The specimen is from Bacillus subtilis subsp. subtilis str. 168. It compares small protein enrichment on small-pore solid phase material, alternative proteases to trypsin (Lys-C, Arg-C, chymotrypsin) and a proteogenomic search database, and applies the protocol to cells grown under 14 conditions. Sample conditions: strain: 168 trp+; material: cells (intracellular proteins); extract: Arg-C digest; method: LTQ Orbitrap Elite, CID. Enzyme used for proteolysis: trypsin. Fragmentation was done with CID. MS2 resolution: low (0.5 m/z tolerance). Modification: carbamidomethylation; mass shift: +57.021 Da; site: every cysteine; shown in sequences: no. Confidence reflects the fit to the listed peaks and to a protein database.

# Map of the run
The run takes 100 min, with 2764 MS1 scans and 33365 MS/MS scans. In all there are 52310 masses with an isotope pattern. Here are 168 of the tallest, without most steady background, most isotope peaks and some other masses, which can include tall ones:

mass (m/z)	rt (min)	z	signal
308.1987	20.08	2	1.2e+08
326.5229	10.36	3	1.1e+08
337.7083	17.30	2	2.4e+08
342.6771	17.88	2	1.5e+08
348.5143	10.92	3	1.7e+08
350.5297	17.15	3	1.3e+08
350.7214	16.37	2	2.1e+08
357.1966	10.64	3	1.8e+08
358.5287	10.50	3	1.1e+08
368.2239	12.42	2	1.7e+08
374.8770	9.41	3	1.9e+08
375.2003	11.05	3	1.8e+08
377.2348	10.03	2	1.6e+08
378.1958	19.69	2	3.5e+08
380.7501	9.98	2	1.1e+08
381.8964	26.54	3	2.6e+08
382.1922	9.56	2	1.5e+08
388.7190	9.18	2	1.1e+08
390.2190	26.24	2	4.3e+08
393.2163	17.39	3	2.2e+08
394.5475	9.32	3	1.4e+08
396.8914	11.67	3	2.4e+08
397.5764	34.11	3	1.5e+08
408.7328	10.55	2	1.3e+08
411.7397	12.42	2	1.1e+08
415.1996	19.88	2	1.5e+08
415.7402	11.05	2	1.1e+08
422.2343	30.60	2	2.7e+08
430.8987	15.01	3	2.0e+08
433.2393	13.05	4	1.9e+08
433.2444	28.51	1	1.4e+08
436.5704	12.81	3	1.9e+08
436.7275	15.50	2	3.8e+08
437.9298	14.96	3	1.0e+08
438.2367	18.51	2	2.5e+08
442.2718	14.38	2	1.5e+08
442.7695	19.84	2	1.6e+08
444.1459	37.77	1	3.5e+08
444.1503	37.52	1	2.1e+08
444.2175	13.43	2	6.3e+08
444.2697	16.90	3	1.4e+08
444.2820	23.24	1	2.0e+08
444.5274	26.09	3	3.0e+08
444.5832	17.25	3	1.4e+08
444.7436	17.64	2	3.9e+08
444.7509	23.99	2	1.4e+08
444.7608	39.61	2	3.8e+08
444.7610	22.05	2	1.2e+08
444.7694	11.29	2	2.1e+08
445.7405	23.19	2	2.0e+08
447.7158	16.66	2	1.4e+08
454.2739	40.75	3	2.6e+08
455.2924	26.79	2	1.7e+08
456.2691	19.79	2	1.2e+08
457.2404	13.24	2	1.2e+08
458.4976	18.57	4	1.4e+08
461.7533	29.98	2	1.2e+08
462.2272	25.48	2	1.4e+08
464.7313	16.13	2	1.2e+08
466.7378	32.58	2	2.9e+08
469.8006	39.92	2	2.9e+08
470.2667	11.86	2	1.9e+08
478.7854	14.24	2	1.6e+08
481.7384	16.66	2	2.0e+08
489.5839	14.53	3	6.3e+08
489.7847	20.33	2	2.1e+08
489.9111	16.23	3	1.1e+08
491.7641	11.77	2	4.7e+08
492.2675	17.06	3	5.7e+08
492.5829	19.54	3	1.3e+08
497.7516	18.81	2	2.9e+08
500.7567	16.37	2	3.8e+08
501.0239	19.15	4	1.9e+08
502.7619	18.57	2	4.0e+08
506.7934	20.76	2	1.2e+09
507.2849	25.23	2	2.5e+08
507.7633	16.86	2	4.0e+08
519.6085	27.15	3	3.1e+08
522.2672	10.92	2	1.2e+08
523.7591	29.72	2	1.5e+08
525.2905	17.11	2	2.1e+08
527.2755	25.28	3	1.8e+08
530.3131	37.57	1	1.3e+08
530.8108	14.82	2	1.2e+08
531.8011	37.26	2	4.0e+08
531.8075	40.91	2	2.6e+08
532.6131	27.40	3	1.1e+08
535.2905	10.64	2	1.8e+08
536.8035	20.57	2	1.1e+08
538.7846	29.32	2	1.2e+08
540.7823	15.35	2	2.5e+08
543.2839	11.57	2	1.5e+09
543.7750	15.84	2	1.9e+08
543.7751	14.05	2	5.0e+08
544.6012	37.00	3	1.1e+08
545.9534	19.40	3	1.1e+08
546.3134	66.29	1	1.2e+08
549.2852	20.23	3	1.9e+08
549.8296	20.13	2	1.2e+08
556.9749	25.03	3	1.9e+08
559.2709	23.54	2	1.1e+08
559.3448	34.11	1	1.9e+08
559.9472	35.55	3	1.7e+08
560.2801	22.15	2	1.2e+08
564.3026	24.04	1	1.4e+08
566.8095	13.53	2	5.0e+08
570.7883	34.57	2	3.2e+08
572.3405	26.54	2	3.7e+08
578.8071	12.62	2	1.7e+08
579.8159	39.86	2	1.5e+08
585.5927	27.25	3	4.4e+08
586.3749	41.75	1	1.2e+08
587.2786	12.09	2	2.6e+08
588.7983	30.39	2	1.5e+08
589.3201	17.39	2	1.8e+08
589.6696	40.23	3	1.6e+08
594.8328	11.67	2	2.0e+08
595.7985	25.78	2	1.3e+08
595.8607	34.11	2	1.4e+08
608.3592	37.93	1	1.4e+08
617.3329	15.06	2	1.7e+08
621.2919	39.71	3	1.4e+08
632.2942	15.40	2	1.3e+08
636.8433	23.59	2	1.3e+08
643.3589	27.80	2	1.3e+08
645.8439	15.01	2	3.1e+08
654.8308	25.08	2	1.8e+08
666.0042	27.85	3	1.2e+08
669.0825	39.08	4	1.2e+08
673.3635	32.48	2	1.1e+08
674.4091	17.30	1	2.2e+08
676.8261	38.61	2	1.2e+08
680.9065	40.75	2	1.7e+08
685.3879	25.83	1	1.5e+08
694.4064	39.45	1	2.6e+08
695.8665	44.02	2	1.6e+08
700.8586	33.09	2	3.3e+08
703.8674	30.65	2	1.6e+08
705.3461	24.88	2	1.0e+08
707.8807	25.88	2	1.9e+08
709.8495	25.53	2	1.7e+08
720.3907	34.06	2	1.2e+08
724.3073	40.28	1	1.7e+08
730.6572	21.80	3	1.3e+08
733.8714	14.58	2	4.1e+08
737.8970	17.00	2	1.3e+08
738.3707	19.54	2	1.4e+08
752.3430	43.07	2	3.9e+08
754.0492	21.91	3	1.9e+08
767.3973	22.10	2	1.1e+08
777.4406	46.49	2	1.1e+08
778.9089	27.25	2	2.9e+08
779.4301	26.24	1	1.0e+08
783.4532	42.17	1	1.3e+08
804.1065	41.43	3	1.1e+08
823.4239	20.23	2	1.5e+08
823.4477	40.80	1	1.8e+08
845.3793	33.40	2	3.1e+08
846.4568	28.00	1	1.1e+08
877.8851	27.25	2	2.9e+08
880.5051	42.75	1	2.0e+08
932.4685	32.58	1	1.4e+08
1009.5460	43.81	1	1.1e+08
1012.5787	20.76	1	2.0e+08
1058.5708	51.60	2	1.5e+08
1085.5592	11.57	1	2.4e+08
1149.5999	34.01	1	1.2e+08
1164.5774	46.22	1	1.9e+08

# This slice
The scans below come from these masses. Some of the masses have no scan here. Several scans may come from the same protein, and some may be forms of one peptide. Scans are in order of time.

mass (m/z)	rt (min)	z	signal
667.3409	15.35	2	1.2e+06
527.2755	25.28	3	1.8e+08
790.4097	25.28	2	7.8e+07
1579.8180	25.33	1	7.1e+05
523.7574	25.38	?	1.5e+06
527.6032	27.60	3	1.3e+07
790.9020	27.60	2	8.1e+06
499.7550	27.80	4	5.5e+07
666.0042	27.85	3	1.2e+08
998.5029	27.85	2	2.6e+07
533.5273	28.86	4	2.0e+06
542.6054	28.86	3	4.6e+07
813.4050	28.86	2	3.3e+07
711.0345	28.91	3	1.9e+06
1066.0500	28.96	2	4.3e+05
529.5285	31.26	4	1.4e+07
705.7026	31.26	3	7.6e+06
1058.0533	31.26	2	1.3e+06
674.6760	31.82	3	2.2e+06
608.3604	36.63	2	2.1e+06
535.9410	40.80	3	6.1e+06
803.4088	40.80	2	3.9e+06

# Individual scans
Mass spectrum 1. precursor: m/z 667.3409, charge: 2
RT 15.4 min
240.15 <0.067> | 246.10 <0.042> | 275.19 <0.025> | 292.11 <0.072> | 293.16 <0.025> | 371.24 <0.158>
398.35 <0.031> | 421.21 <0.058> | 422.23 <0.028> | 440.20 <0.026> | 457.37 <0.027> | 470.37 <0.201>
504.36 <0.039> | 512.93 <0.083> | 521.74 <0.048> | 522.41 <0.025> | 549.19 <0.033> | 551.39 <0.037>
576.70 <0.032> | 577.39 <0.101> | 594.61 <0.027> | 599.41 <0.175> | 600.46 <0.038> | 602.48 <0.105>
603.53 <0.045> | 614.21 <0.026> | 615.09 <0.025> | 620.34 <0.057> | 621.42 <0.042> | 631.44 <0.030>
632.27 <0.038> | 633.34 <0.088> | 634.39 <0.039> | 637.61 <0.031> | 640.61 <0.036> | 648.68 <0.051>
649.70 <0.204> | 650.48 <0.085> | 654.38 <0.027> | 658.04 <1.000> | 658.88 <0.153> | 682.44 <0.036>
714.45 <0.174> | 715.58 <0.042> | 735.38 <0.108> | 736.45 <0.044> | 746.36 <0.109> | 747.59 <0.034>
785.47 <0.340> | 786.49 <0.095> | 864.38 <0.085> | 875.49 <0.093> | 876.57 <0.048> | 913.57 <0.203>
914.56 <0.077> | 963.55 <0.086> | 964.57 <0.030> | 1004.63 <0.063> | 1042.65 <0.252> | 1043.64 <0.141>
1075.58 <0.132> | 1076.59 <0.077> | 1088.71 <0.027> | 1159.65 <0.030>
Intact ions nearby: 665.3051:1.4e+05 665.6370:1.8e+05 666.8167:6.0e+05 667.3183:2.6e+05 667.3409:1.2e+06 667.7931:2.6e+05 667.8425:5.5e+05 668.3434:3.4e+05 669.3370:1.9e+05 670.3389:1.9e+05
Ion assignments:
- p-H2O 2+, 658.04
- y7, 785.47
- y9, 1042.65
- y8, 913.57
- y4, 470.37
- y5, 599.41
- y6, 714.45
- y3, 371.24
- y9 M+1, 1043.64
- b6, 735.38
- y7 M+1, 786.49
- b8, 963.55
- b7, 864.38
- y9-H2O 2+, 512.93
- y8 M+1, 914.56
- b2, 292.11
- b3, 421.21
- b5, 620.34
- b6 M+1, 736.45
- y6 M+1, 715.58
- y5 M+1, 600.46
- b4, 549.19
- b8 M+1, 964.57
- b10, 1159.65
- y8 2+, 457.37
- b2-NH3, 275.19
Top hit: YQEKADEVPVR (confidence 0.99)

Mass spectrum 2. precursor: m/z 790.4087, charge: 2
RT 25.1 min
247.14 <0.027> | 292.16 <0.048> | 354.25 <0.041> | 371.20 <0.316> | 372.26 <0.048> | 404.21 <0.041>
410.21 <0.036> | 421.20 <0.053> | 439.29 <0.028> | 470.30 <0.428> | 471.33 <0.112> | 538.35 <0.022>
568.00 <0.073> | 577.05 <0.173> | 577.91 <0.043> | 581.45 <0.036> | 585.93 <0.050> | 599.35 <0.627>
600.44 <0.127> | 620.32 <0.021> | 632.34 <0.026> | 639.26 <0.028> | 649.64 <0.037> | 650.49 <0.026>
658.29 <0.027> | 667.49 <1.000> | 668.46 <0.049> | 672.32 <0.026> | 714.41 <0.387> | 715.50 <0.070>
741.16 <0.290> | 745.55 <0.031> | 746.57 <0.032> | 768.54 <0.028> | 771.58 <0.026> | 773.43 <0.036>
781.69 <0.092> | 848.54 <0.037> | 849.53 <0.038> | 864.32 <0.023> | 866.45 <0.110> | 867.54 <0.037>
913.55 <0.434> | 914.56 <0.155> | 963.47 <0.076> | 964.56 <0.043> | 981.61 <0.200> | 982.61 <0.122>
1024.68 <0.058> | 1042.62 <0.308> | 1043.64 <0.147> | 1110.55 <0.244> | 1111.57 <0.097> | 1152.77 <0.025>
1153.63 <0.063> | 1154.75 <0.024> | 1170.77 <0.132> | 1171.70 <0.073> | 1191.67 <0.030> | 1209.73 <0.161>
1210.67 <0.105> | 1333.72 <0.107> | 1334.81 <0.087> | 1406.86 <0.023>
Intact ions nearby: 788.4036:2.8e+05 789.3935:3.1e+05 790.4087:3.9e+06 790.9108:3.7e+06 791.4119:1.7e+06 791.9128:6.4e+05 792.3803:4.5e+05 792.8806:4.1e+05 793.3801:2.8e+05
Compared with scan 1, this peptide measures about 246.14 Da heavier. The peaks in common include that scan's y3, y4, y5, y6, y8 and y9. Moved by the same mass: scan 1's b2 to 538.35 (b4 here), b5 to 866.45 (b7 here), b6 to 981.61 (b8 here), b7 to 1110.55 (b9 here), b8 to 1209.73 (b10 here).
Ion assignments:
- y11 2+ or b5, 667.49
- y5, 599.35
- y8, 913.55
- y4, 470.30
- y6, 714.41
- y3, 371.20
- y9, 1042.62
- y12 2+, 741.16
- b9, 1110.55
- b8, 981.61
- y10-H2O 2+, 577.05
- b10, 1209.73
- y8 M+1, 914.56
- y9 M+1, 1043.64
- y10, 1170.77
- y5 M+1, 600.44
- b8 M+1, 982.61
- y4 M+1, 471.33
- b7, 866.45
- y11, 1333.72
- b10 M+1, 1210.67
- b9 M+1, 1111.57
- p-H2O 2+, 781.69
- y11 M+1, 1334.81
- b8-H2O, 963.47
- y10 M+1, 1171.70
- y6 M+1, 715.50
- y10-NH3, 1153.63
- y9-H2O, 1024.68
- y10 2+, 585.93
- y3 M+1, 372.26
- y3-NH3, 354.25
- b7-NH3, 849.53
- b7-H2O, 848.54
- b7 M+1, 867.54
- y5-H2O, 581.45
- b3, 410.21
- b10-H2O, 1191.67
- a5, 639.26
- b2, 247.14
- y10-H2O, 1152.77
- y10-NH3 M+1, 1154.75
- b4, 538.35
Top hit: VFYQEKADEVPVR (confidence 0.99)

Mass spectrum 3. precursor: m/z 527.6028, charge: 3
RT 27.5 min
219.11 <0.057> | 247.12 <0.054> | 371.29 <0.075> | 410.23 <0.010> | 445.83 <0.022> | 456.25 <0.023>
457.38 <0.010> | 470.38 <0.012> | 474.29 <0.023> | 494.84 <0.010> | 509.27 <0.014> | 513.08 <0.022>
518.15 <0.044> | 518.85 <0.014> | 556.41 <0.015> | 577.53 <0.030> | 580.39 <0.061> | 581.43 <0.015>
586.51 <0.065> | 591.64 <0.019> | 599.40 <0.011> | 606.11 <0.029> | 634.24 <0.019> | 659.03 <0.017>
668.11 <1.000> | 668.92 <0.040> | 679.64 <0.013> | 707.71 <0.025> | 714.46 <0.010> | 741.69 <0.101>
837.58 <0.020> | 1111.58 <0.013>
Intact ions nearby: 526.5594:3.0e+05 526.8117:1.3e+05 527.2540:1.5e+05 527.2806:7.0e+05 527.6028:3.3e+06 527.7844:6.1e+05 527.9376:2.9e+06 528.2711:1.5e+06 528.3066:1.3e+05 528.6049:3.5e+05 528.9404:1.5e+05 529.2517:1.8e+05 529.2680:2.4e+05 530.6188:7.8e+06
Relative to scan 2, the neutral mass is about 0.98 Da heavier. Shared peaks include that scan's b2, y3 and y6.
Ion assignments:
- y11 2+ or b5, 668.11
- y12 2+, 741.69
- y3, 371.29
- y10 2+, 586.51
- a2, 219.11
- b2, 247.12
- y10-H2O 2+, 577.53
- b10 2+, 606.11
- y11 3+, 445.83
- b9, 1111.58
- y6, 714.46
Top hit: VFYQ(deam)EKADEVPVR (confidence 0.65)

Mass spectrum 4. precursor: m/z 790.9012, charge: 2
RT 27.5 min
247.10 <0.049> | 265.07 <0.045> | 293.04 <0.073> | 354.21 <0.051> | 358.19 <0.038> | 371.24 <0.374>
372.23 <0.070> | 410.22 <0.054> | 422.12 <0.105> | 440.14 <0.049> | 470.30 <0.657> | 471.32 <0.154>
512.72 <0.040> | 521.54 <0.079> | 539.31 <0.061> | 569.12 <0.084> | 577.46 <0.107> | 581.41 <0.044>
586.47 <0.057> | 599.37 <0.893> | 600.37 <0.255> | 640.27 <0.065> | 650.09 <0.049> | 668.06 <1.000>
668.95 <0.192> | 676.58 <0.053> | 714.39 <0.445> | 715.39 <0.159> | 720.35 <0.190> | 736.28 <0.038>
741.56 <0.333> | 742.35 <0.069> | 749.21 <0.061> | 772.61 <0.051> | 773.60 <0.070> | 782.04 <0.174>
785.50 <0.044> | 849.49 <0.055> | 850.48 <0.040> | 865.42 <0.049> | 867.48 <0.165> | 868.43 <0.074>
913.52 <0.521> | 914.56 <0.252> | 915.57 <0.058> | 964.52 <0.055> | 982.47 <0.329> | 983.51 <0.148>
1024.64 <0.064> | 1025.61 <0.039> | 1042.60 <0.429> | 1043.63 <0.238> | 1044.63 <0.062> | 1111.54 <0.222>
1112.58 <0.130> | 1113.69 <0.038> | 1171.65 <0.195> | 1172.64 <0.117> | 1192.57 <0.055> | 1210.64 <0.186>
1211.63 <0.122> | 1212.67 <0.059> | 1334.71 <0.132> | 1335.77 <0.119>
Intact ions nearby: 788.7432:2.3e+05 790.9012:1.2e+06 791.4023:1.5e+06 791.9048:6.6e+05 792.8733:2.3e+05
Compared with scan 2, this peptide measures about 0.99 Da heavier. Shared peaks include that scan's b3, y3, y4, y5, y6, y8, y9 and y12 2+.
Ion assignments:
- y11 2+, 668.06
- y5, 599.37
- y4, 470.30
- y8, 913.52
- y6, 714.39
- y9, 1042.60
- y3, 371.24
- y12 2+, 741.56
- b8, 982.47
- y5 M+1, 600.37
- y8 M+1, 914.56
- y9 M+1, 1043.63
- b9, 1111.54
- y10, 1171.65
- b10, 1210.64
- p-H2O 2+, 782.04
- b7, 867.48
- y6 M+1, 715.39
- y4 M+1, 471.32
- b8 M+1, 983.51
- y11, 1334.71
- b9 M+1, 1112.58
- b10 M+1, 1211.63
- y11 M+1, 1335.77
- y10 M+1, 1172.64
- y10-H2O 2+, 577.46
- b7 M+1, 868.43
- y3 M+1, 372.23
- a5, 640.27
- y9-H2O, 1024.64
- b4, 539.31
- y10 2+, 586.47
- b8-H2O, 964.52
- b10-H2O, 1192.57
- b7-H2O, 849.49
- b3, 410.22
- y3-NH3, 354.21
- b2, 247.10
- y5-H2O, 581.41
- y7, 785.50
Top hit: VFYQ(deam)EKADEVPVR (confidence 0.99)

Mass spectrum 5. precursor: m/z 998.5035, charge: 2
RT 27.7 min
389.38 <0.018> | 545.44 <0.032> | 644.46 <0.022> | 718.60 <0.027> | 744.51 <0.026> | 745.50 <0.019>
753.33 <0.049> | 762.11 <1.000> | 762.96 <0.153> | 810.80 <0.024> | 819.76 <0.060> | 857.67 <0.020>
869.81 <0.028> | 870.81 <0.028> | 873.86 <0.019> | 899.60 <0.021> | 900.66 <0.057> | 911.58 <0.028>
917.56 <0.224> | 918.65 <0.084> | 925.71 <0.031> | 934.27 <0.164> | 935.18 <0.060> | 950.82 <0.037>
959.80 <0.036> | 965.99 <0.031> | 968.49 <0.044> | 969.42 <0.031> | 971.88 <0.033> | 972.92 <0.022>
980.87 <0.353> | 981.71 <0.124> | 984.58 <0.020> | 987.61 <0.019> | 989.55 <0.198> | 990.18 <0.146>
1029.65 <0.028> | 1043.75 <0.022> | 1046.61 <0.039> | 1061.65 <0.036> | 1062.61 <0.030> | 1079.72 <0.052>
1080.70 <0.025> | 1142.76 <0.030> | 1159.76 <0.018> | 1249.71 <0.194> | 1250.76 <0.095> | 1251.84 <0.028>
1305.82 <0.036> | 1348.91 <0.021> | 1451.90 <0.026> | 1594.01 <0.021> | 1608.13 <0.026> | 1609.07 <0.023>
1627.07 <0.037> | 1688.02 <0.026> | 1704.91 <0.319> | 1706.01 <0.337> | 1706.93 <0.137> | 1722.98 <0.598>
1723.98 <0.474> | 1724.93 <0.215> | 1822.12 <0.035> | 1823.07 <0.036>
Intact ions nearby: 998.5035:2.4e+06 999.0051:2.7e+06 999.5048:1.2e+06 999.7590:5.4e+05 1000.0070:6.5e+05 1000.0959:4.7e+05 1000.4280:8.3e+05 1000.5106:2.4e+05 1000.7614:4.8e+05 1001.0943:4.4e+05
Ion assignments:
- y13 2+, 762.11
- b15, 1722.98
- b15 M+1, 1723.98
- b15-H2O M+1, 1706.01
- b15-H2O, 1704.91
- y8, 917.56
- p-H2O 2+, 989.55
- y16 2+, 934.27
- y8 M+1, 918.65
- y8-NH3, 900.66
- b9, 1079.72
- y9, 1046.61
- b8, 950.82
- b9-H2O, 1061.65
- b16 M+1, 1823.07
- b16, 1822.12
- y4, 545.44
- y10-NH3, 1142.76
- y9-NH3, 1029.65
- y12 2+, 718.60
- b13, 1451.90
- b14, 1608.13
- y6-NH3, 744.51
- b9 M+1, 1080.70
- b14 M+1, 1609.07
- y8-H2O, 899.60
- y3, 389.38
- y10, 1159.76
Top hit: EKTDSLYIEGVSERDVR (confidence 0.99)

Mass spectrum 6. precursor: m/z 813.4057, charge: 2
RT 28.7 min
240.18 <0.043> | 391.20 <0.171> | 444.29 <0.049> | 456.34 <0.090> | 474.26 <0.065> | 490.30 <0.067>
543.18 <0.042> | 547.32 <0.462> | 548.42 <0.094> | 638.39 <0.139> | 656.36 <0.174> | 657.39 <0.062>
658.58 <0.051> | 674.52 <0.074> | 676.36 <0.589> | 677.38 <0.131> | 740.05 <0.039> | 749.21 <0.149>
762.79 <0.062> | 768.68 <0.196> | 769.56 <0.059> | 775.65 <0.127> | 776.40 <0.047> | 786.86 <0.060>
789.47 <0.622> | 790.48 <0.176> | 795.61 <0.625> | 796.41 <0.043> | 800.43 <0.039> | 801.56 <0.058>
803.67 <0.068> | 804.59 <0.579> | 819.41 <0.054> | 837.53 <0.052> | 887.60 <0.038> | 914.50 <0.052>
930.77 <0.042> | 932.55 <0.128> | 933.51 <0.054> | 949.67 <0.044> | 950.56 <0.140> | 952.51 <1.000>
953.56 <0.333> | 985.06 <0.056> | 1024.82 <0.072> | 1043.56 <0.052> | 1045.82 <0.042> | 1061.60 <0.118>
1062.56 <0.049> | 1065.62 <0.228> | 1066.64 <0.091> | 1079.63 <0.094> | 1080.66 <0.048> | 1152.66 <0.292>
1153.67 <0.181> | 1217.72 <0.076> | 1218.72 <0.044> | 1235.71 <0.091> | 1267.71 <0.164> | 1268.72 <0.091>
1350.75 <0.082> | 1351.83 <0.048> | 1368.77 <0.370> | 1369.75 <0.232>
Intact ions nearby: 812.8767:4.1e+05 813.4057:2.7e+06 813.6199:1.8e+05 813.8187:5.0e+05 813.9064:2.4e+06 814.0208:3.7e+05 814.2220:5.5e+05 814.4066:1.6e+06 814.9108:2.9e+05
Relative to scan 5, this peptide measures about 370.20 Da lighter. Shared peaks include that scan's b8 and b9. Shifted by that mass, divided by the ion's charge: scan 5's y8 to 547.32 (y5 here), y9 to 676.36 (y6 here), y10 to 789.47 (y7 here), y16 2+ to 749.21 (y13 2+ here).
Ion assignments:
- y8, 952.51
- y7, 789.47
- y6, 676.36
- p-H2O 2+, 804.59
- y5, 547.32
- y12, 1368.77
- y8 M+1, 953.56
- y10, 1152.66
- y12 M+1, 1369.75
- y9, 1065.62
- y10 M+1, 1153.67
- y7 M+1, 790.48
- b6-H2O, 656.36
- y3, 391.20
- y11, 1267.71
- y13 2+, 749.21
- b8, 950.56
- y6 M+1, 677.38
- b8-H2O, 932.55
- b9-H2O, 1061.60
- y5 M+1, 548.42
- b9, 1079.63
- b11, 1235.71
- y9 M+1, 1066.64
- y11 M+1, 1268.72
- b4-H2O, 456.34
- y12-H2O, 1350.75
- b11-H2O, 1217.72
- b6, 674.52
- y4, 490.30
- b4, 474.26
- b7-H2O, 819.41
- b7, 837.53
- y12-H2O M+1, 1351.83
- b9 M+1, 1080.66
- b2-H2O, 240.18
- b5-H2O, 543.18
Top hit: EKTDSLYIEGVSER (confidence 0.99)

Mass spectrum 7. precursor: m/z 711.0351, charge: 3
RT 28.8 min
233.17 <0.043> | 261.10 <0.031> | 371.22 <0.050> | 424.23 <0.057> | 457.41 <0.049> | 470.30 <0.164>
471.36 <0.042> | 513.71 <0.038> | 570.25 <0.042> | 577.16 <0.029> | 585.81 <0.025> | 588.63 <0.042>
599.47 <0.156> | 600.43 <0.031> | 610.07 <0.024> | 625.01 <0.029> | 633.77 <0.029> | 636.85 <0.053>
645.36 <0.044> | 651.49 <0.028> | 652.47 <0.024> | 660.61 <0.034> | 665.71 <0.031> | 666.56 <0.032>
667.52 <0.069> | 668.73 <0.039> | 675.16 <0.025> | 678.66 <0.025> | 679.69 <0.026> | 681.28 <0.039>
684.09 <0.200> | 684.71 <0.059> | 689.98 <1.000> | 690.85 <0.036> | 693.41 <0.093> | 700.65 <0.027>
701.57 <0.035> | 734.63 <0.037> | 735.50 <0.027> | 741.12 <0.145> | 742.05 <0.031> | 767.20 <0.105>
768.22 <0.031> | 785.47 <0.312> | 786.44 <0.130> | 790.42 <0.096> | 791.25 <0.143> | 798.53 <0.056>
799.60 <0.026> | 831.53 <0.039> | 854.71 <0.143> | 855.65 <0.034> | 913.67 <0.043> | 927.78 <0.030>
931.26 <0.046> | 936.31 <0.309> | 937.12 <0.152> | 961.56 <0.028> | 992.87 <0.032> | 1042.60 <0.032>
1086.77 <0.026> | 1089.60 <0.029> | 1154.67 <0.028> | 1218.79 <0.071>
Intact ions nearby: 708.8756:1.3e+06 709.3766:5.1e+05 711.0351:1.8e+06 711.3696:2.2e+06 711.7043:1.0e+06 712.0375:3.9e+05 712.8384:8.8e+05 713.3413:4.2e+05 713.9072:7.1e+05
Against scan 2, this peptide measures about 551.28 Da heavier. Shared peaks include scan 2's y3, y4, y5, y8, y9 and y12 2+. Shifted by that mass: that scan's b2 to 798.53 (b6 here), b3 to 961.56 (b7 here), b4 to 1089.60 (b8 here).
Ion assignments:
- y7, 785.47
- y15 2+, 936.31
- y4, 470.30
- y5, 599.47
- y12 2+, 741.12
- y14 2+, 854.71
- y7 M+1, 786.44
- b12 2+, 767.20
- y13 2+, 790.42
- b9, 1218.79
- y11 2+, 667.52
- b3, 424.23
- b6, 798.53
- y3, 371.22
- y8 2+, 457.41
- y8, 913.67
- a2, 233.17
- y4 M+1, 471.36
- b13 2+, 831.53
- y9, 1042.60
- y5 M+1, 600.43
- b2, 261.10
- b8, 1089.60
- b7, 961.56
- b5, 651.49
- b6 M+1, 799.60
- b9 2+, 610.07
Top hit: M(ox)IYKVFYQEKADEVPVR (confidence 0.99)

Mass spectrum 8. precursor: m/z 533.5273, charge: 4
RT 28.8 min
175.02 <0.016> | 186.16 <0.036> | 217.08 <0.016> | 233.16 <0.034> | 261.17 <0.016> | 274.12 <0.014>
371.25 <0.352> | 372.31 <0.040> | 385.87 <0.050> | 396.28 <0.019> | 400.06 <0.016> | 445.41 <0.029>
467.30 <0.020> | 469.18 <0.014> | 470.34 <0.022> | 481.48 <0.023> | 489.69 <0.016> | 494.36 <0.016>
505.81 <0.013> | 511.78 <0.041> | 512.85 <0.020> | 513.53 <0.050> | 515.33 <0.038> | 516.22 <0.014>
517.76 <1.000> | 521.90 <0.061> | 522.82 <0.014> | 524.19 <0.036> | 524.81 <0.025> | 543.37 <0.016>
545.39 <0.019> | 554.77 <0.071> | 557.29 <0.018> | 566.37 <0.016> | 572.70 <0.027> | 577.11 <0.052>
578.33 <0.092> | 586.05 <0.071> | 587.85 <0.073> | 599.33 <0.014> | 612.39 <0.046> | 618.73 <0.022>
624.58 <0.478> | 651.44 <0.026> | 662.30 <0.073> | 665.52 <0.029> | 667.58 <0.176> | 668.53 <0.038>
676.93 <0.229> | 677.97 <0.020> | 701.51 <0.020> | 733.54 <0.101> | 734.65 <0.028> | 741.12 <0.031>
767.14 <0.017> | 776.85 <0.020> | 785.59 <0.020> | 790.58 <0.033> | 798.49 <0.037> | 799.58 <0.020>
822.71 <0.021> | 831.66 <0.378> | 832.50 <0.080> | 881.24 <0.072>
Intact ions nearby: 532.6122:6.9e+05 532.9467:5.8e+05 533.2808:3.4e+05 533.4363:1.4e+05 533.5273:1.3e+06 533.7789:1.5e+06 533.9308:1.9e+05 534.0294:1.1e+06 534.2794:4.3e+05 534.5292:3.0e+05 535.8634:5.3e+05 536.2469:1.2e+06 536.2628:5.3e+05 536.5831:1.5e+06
Same neutral mass as scan 7, at another charge and at about the same time. Shared peaks include scan 7's b5, b6, b13 2+, y3, y4, y11 2+, y12 2+ and y13 2+.
Ion assignments:
- y15 3+, 624.58
- b13 2+, 831.66
- y3, 371.25
- y11 2+, 667.58
- y10 2+, 586.05
- y3 M+1, 372.31
- b6, 798.49
- a2, 233.16
- y13 2+, 790.58
- y12 2+, 741.12
- b5, 651.44
- y4, 470.34
- b6 M+1, 799.58
Top hit: M(ox)IYKVFYQEKADEVPVR (confidence 0.99)

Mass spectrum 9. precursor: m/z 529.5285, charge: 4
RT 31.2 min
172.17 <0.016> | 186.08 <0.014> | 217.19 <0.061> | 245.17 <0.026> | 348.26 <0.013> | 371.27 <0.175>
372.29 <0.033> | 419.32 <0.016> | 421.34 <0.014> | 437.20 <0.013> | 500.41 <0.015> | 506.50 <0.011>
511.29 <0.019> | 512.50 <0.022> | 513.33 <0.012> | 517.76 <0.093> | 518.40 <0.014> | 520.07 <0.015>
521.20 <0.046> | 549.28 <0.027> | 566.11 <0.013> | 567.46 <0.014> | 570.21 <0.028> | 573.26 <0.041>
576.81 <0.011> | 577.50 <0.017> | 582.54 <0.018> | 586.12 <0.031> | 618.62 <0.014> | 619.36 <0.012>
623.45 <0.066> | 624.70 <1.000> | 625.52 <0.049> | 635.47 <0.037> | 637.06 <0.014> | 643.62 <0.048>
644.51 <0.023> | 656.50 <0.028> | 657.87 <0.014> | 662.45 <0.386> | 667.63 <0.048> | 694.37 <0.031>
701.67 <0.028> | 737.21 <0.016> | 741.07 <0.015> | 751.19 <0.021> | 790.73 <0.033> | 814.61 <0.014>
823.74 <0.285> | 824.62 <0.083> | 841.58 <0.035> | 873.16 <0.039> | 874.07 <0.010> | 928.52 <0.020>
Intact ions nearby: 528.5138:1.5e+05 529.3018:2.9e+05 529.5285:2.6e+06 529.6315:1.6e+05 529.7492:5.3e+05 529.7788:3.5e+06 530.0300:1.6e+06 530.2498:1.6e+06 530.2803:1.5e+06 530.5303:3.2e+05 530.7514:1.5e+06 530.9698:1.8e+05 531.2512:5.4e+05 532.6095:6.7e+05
Relative to scan 8, this peptide measures about 16.00 Da lighter. Recurring here: scan 8's y3, y10 2+, y11 2+, y13 2+ and y15 3+. Shifted by that mass, divided by the ion's charge: scan 8's b5 to 635.47, b13 2+ to 823.74.
Ion assignments:
- y15 3+, 624.70
- y16 3+, 662.45
- b13 2+, 823.74
- y3, 371.27
- a2, 217.19
- y11 2+, 667.63
- b14 2+, 873.16
- b5, 635.47
- y3 M+1, 372.29
- y13 2+, 790.73
- y10 2+, 586.12
- y14 3+, 570.21
- b11 2+, 701.67
- b2, 245.17
- b7-NH3, 928.52
Top hit: MIYKVFYQEKADEVPVR (confidence 0.99)

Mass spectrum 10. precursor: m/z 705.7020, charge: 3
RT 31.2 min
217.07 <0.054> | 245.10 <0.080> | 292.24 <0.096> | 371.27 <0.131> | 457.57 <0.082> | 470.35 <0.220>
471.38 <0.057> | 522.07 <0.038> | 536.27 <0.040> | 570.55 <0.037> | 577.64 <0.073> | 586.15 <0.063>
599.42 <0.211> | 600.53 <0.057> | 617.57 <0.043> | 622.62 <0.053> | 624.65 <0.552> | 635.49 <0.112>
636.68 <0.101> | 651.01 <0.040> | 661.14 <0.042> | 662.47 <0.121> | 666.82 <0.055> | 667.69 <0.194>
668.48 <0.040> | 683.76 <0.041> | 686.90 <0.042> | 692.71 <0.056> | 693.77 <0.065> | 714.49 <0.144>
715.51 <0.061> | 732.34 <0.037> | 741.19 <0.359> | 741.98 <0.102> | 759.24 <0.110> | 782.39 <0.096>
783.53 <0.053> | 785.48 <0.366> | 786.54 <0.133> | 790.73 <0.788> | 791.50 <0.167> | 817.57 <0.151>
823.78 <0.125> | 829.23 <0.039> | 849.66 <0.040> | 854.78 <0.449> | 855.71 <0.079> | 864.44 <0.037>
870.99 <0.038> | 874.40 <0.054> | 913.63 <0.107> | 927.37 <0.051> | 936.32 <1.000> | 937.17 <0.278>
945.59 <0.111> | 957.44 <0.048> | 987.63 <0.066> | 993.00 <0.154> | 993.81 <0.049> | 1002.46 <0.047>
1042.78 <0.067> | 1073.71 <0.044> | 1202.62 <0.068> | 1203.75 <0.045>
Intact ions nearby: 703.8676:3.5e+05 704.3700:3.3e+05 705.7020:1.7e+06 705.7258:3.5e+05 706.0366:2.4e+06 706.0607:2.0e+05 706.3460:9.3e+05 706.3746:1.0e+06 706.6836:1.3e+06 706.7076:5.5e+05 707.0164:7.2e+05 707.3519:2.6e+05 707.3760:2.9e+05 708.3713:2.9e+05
Same neutral mass as scan 9, in a different charge state and at about the same time. Recurring here: scan 9's b2, b5, b13 2+, y3, y11 2+, y13 2+, y15 3+ and y16 3+.
Ion assignments:
- y15 2+, 936.32
- y13 2+, 790.73
- y15 3+, 624.65
- y14 2+, 854.78
- y7, 785.48
- y12 2+, 741.19
- y4, 470.35
- y5, 599.42
- y11 2+, 667.69
- y16 2+, 993.00
- y6, 714.49
- y7 M+1, 786.54
- y3, 371.27
- b13 2+, 823.78
- y16 3+, 662.47
- b5, 635.49
- b7, 945.59
- b12 2+, 759.24
- y8, 913.63
- b6, 782.39
- y8 2+, 457.57
- b2, 245.10
- b9, 1202.62
- y6 M+1, 715.51
- y4 M+1, 471.38
- y5 M+1, 600.53
- b6 M+1, 783.53
- b9 M+1, 1203.75
- b8, 1073.71
- b4, 536.27
- y9 2+, 522.07
Top hit: MIYKVFYQEKADEVPVR (confidence 0.99)

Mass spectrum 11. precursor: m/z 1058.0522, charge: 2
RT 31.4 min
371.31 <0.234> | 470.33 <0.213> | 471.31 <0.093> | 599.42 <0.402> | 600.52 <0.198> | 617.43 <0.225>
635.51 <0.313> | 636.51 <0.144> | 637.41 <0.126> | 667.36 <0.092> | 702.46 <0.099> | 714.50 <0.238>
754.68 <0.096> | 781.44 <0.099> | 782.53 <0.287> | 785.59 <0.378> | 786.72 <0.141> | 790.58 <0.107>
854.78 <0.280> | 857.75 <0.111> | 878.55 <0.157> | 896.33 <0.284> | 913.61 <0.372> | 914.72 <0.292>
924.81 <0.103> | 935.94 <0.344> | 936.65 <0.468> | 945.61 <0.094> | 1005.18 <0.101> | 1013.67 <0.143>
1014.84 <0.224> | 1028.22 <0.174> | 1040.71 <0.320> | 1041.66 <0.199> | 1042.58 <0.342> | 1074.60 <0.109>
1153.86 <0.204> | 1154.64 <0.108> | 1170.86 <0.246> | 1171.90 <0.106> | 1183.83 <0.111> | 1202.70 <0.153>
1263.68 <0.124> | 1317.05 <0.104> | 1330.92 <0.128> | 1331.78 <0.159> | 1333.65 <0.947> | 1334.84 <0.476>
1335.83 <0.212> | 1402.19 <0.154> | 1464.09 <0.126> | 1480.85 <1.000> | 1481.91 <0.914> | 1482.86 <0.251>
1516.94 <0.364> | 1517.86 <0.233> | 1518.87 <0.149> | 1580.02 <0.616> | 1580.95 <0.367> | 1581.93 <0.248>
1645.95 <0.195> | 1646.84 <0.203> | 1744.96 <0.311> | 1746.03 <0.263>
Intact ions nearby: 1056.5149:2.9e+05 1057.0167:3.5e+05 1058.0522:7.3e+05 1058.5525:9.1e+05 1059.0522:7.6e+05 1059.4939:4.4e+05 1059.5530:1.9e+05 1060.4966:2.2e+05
Same neutral mass as scan 9, at another charge and at about the same time. Recurring here: that scan's b5, y3, y11 2+ and y13 2+.
Ion assignments:
- y12, 1480.85
- y11, 1333.65
- y12 M+1, 1481.91
- y13, 1580.02
- y11 M+1, 1334.84
- y5, 599.42
- y7, 785.59
- y8, 913.61
- y13 M+1, 1580.95
- b12, 1516.94
- y15 2+, 935.94
- y9, 1042.58
- b5, 635.51
- b14, 1744.96
- b6, 782.53
- y14 2+, 854.78
- b14 M+1, 1746.03
- y10, 1170.86
- y6, 714.50
- y3, 371.31
- b12 M+1, 1517.86
- b5-H2O, 617.43
- y4, 470.33
- b13 M+1, 1646.84
- y5 M+1, 600.52
- b13, 1645.95
- b9, 1202.70
- b5 M+1, 636.51
- y7 M+1, 786.72
- b10, 1330.92
- y13 2+, 790.58
- y10 M+1, 1171.90
- b7, 945.61
- y4 M+1, 471.31
- y11 2+, 667.36
Top hit: MIYKVFYQEKADEVPVR (confidence 0.99)

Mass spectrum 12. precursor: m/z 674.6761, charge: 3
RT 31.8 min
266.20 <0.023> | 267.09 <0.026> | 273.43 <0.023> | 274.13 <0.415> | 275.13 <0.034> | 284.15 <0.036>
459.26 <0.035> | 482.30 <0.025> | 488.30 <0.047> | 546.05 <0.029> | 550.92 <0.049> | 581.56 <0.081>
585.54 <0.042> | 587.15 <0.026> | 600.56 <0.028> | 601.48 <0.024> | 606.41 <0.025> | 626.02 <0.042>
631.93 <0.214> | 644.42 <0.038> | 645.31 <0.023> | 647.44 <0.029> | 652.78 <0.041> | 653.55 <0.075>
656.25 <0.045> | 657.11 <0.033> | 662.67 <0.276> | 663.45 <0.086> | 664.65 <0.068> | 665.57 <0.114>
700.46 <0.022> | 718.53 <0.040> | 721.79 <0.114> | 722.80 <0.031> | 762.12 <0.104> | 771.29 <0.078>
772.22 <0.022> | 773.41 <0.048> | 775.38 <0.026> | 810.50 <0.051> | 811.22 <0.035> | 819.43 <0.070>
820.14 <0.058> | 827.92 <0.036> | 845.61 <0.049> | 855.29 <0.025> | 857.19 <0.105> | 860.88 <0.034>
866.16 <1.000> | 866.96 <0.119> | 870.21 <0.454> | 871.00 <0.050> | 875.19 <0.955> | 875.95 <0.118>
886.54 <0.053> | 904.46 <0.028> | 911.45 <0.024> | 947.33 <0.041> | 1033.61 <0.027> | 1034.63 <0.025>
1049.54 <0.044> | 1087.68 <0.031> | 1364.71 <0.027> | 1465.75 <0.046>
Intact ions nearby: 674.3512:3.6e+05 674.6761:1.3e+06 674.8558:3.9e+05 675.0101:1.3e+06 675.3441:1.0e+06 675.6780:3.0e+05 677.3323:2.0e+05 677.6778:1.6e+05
Ion assignments:
- b15-H2O 2+, 866.16
- b15 2+, 875.19
- y15 2+, 870.21
- y2, 274.13
- y13 2+, 762.12
- b10 2+, 581.56
- y14 2+, 819.43
- y5-H2O, 656.25
- y12 2+, 718.53
- b2, 284.15
- y8 2+, 459.26
- b2-NH3, 267.09
- b5, 587.15
- b4-H2O, 482.30
- b2-H2O, 266.20
- b6, 700.46
Top hit: (+26)-EKTDSLYIEGVSERDVR (confidence 0.85)

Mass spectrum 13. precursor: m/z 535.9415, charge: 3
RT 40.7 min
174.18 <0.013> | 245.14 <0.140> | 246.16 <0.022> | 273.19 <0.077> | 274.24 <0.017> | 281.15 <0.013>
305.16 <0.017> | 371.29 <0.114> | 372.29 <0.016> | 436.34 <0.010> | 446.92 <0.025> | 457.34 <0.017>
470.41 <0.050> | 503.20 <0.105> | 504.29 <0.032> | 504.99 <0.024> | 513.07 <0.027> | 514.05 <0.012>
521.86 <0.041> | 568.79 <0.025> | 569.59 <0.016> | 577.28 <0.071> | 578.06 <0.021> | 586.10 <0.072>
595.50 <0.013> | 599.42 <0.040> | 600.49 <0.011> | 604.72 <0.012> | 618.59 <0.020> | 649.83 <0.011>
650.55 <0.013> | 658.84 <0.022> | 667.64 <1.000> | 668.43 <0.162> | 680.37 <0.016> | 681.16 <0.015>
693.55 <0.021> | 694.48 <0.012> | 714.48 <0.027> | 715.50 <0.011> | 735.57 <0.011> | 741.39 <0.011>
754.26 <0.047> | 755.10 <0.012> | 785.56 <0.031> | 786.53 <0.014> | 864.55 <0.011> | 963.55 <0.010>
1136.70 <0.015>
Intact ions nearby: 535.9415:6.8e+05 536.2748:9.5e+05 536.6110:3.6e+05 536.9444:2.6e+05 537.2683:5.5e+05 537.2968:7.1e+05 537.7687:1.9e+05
Relative to scan 2, this peptide measures about 26.00 Da heavier. Shared peaks include scan 2's y3, y4, y5, y6 and y10 2+. Shifted by that mass: scan 2's b2 to 273.19.
Ion assignments:
- y11 2+, 667.64
- a2, 245.14
- y3, 371.29
- b2, 273.19
- y10 2+, 586.10
- y4, 470.41
- y9 2+, 521.86
- y5, 599.42
- y7, 785.56
- y9-H2O 2+, 513.07
- y6, 714.48
- b9 2+, 568.79
- b7 2+, 446.92
- b5, 693.55
- y3 M+1, 372.29
- y7 M+1, 786.53
- b5 M+1, 694.48
- y6 M+1, 715.50
- y5 M+1, 600.49
Top hit: (+26)-VFYQEKADEVPVR (confidence 0.70)

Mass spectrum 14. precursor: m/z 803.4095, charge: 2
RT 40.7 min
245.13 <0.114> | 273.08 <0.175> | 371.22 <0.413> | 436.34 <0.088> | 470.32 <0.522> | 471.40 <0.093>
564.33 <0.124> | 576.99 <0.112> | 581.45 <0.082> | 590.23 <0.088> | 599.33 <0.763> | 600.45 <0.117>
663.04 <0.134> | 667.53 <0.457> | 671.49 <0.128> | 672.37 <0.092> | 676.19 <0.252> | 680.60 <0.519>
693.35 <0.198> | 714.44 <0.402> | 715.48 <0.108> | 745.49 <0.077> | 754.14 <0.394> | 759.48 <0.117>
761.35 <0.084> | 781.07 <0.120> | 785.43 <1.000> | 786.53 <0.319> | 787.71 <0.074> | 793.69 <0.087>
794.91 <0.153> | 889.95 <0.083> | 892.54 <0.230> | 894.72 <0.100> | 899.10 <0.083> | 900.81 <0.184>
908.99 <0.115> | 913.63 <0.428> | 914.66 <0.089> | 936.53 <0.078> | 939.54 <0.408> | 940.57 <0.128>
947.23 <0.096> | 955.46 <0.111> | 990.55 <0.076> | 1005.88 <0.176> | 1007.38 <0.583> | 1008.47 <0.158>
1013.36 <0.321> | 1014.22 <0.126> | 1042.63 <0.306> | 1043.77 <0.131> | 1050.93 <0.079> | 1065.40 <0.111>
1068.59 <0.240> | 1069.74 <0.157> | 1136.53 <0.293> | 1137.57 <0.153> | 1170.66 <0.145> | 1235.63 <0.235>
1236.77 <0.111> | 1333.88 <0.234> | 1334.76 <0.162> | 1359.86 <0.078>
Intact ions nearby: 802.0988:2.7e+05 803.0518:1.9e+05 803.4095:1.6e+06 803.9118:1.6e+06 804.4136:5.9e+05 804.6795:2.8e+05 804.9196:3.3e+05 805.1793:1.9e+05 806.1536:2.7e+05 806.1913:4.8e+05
Ion assignments:
- y7, 785.43
- y5, 599.33
- b8, 1007.38
- y4, 470.32
- y11 2+, 667.53
- y8, 913.63
- y3, 371.22
- y6, 714.44
- y7 M+1, 786.53
- y9, 1042.63
- b9, 1136.53
- b10, 1235.63
- b7, 892.54
- b5, 693.35
- b2, 273.08
- b8 M+1, 1008.47
- b9 M+1, 1137.57
- y10, 1170.66
- y9 M+1, 1043.77
- b4, 564.33
- y5 M+1, 600.45
- a2, 245.13
- y10-H2O 2+, 576.99
- b10 M+1, 1236.77
- y6 M+1, 715.48
- y4 M+1, 471.40
- y8 M+1, 914.66
- b3, 436.34
- y5-H2O, 581.45
- b8-NH3, 990.55
Top hit: (+26)-VFYQEKADEVPVR (confidence 0.30)

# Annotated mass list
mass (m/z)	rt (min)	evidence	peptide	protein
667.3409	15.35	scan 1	YQEKADEVPVR	rpoY
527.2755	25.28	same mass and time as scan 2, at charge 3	VFYQEKADEVPVR	rpoY
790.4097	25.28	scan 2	VFYQEKADEVPVR	rpoY
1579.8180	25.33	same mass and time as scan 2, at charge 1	VFYQEKADEVPVR	rpoY
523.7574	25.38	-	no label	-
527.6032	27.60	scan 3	VFYQ(deam)EKADEVPVR (uncertain)	rpoY, if the peptide is right
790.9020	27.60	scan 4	VFYQ(deam)EKADEVPVR	rpoY
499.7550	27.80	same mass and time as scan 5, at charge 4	EKTDSLYIEGVSERDVR	rpoY
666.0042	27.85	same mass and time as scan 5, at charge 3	EKTDSLYIEGVSERDVR	rpoY
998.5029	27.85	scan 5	EKTDSLYIEGVSERDVR	rpoY
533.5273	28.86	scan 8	M(ox)IYKVFYQEKADEVPVR	rpoY
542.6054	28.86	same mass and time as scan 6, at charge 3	EKTDSLYIEGVSER	rpoY
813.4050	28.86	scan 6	EKTDSLYIEGVSER	rpoY
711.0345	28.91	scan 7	M(ox)IYKVFYQEKADEVPVR	rpoY
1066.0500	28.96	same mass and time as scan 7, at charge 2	M(ox)IYKVFYQEKADEVPVR	rpoY
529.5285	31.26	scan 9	MIYKVFYQEKADEVPVR	rpoY
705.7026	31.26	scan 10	MIYKVFYQEKADEVPVR	rpoY
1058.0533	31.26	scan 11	MIYKVFYQEKADEVPVR	rpoY
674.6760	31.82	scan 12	(+26)-EKTDSLYIEGVSERDVR	rpoY
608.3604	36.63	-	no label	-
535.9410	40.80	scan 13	(+26)-VFYQEKADEVPVR (uncertain)	rpoY, if the peptide is right
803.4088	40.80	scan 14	(+26)-VFYQEKADEVPVR (only a guess)	rpoY, if the peptide is right

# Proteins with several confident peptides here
- Scans 1, 2, 4, 5, 6, 7, 8, 9, 10, 11 and 12: 5 peptides of DNA-directed RNA polymerase subunit epsilon (rpoY, O31718). These scans cover residues 1-34 of its 69 residues. Scans 3, 13 and 14 may belong here too.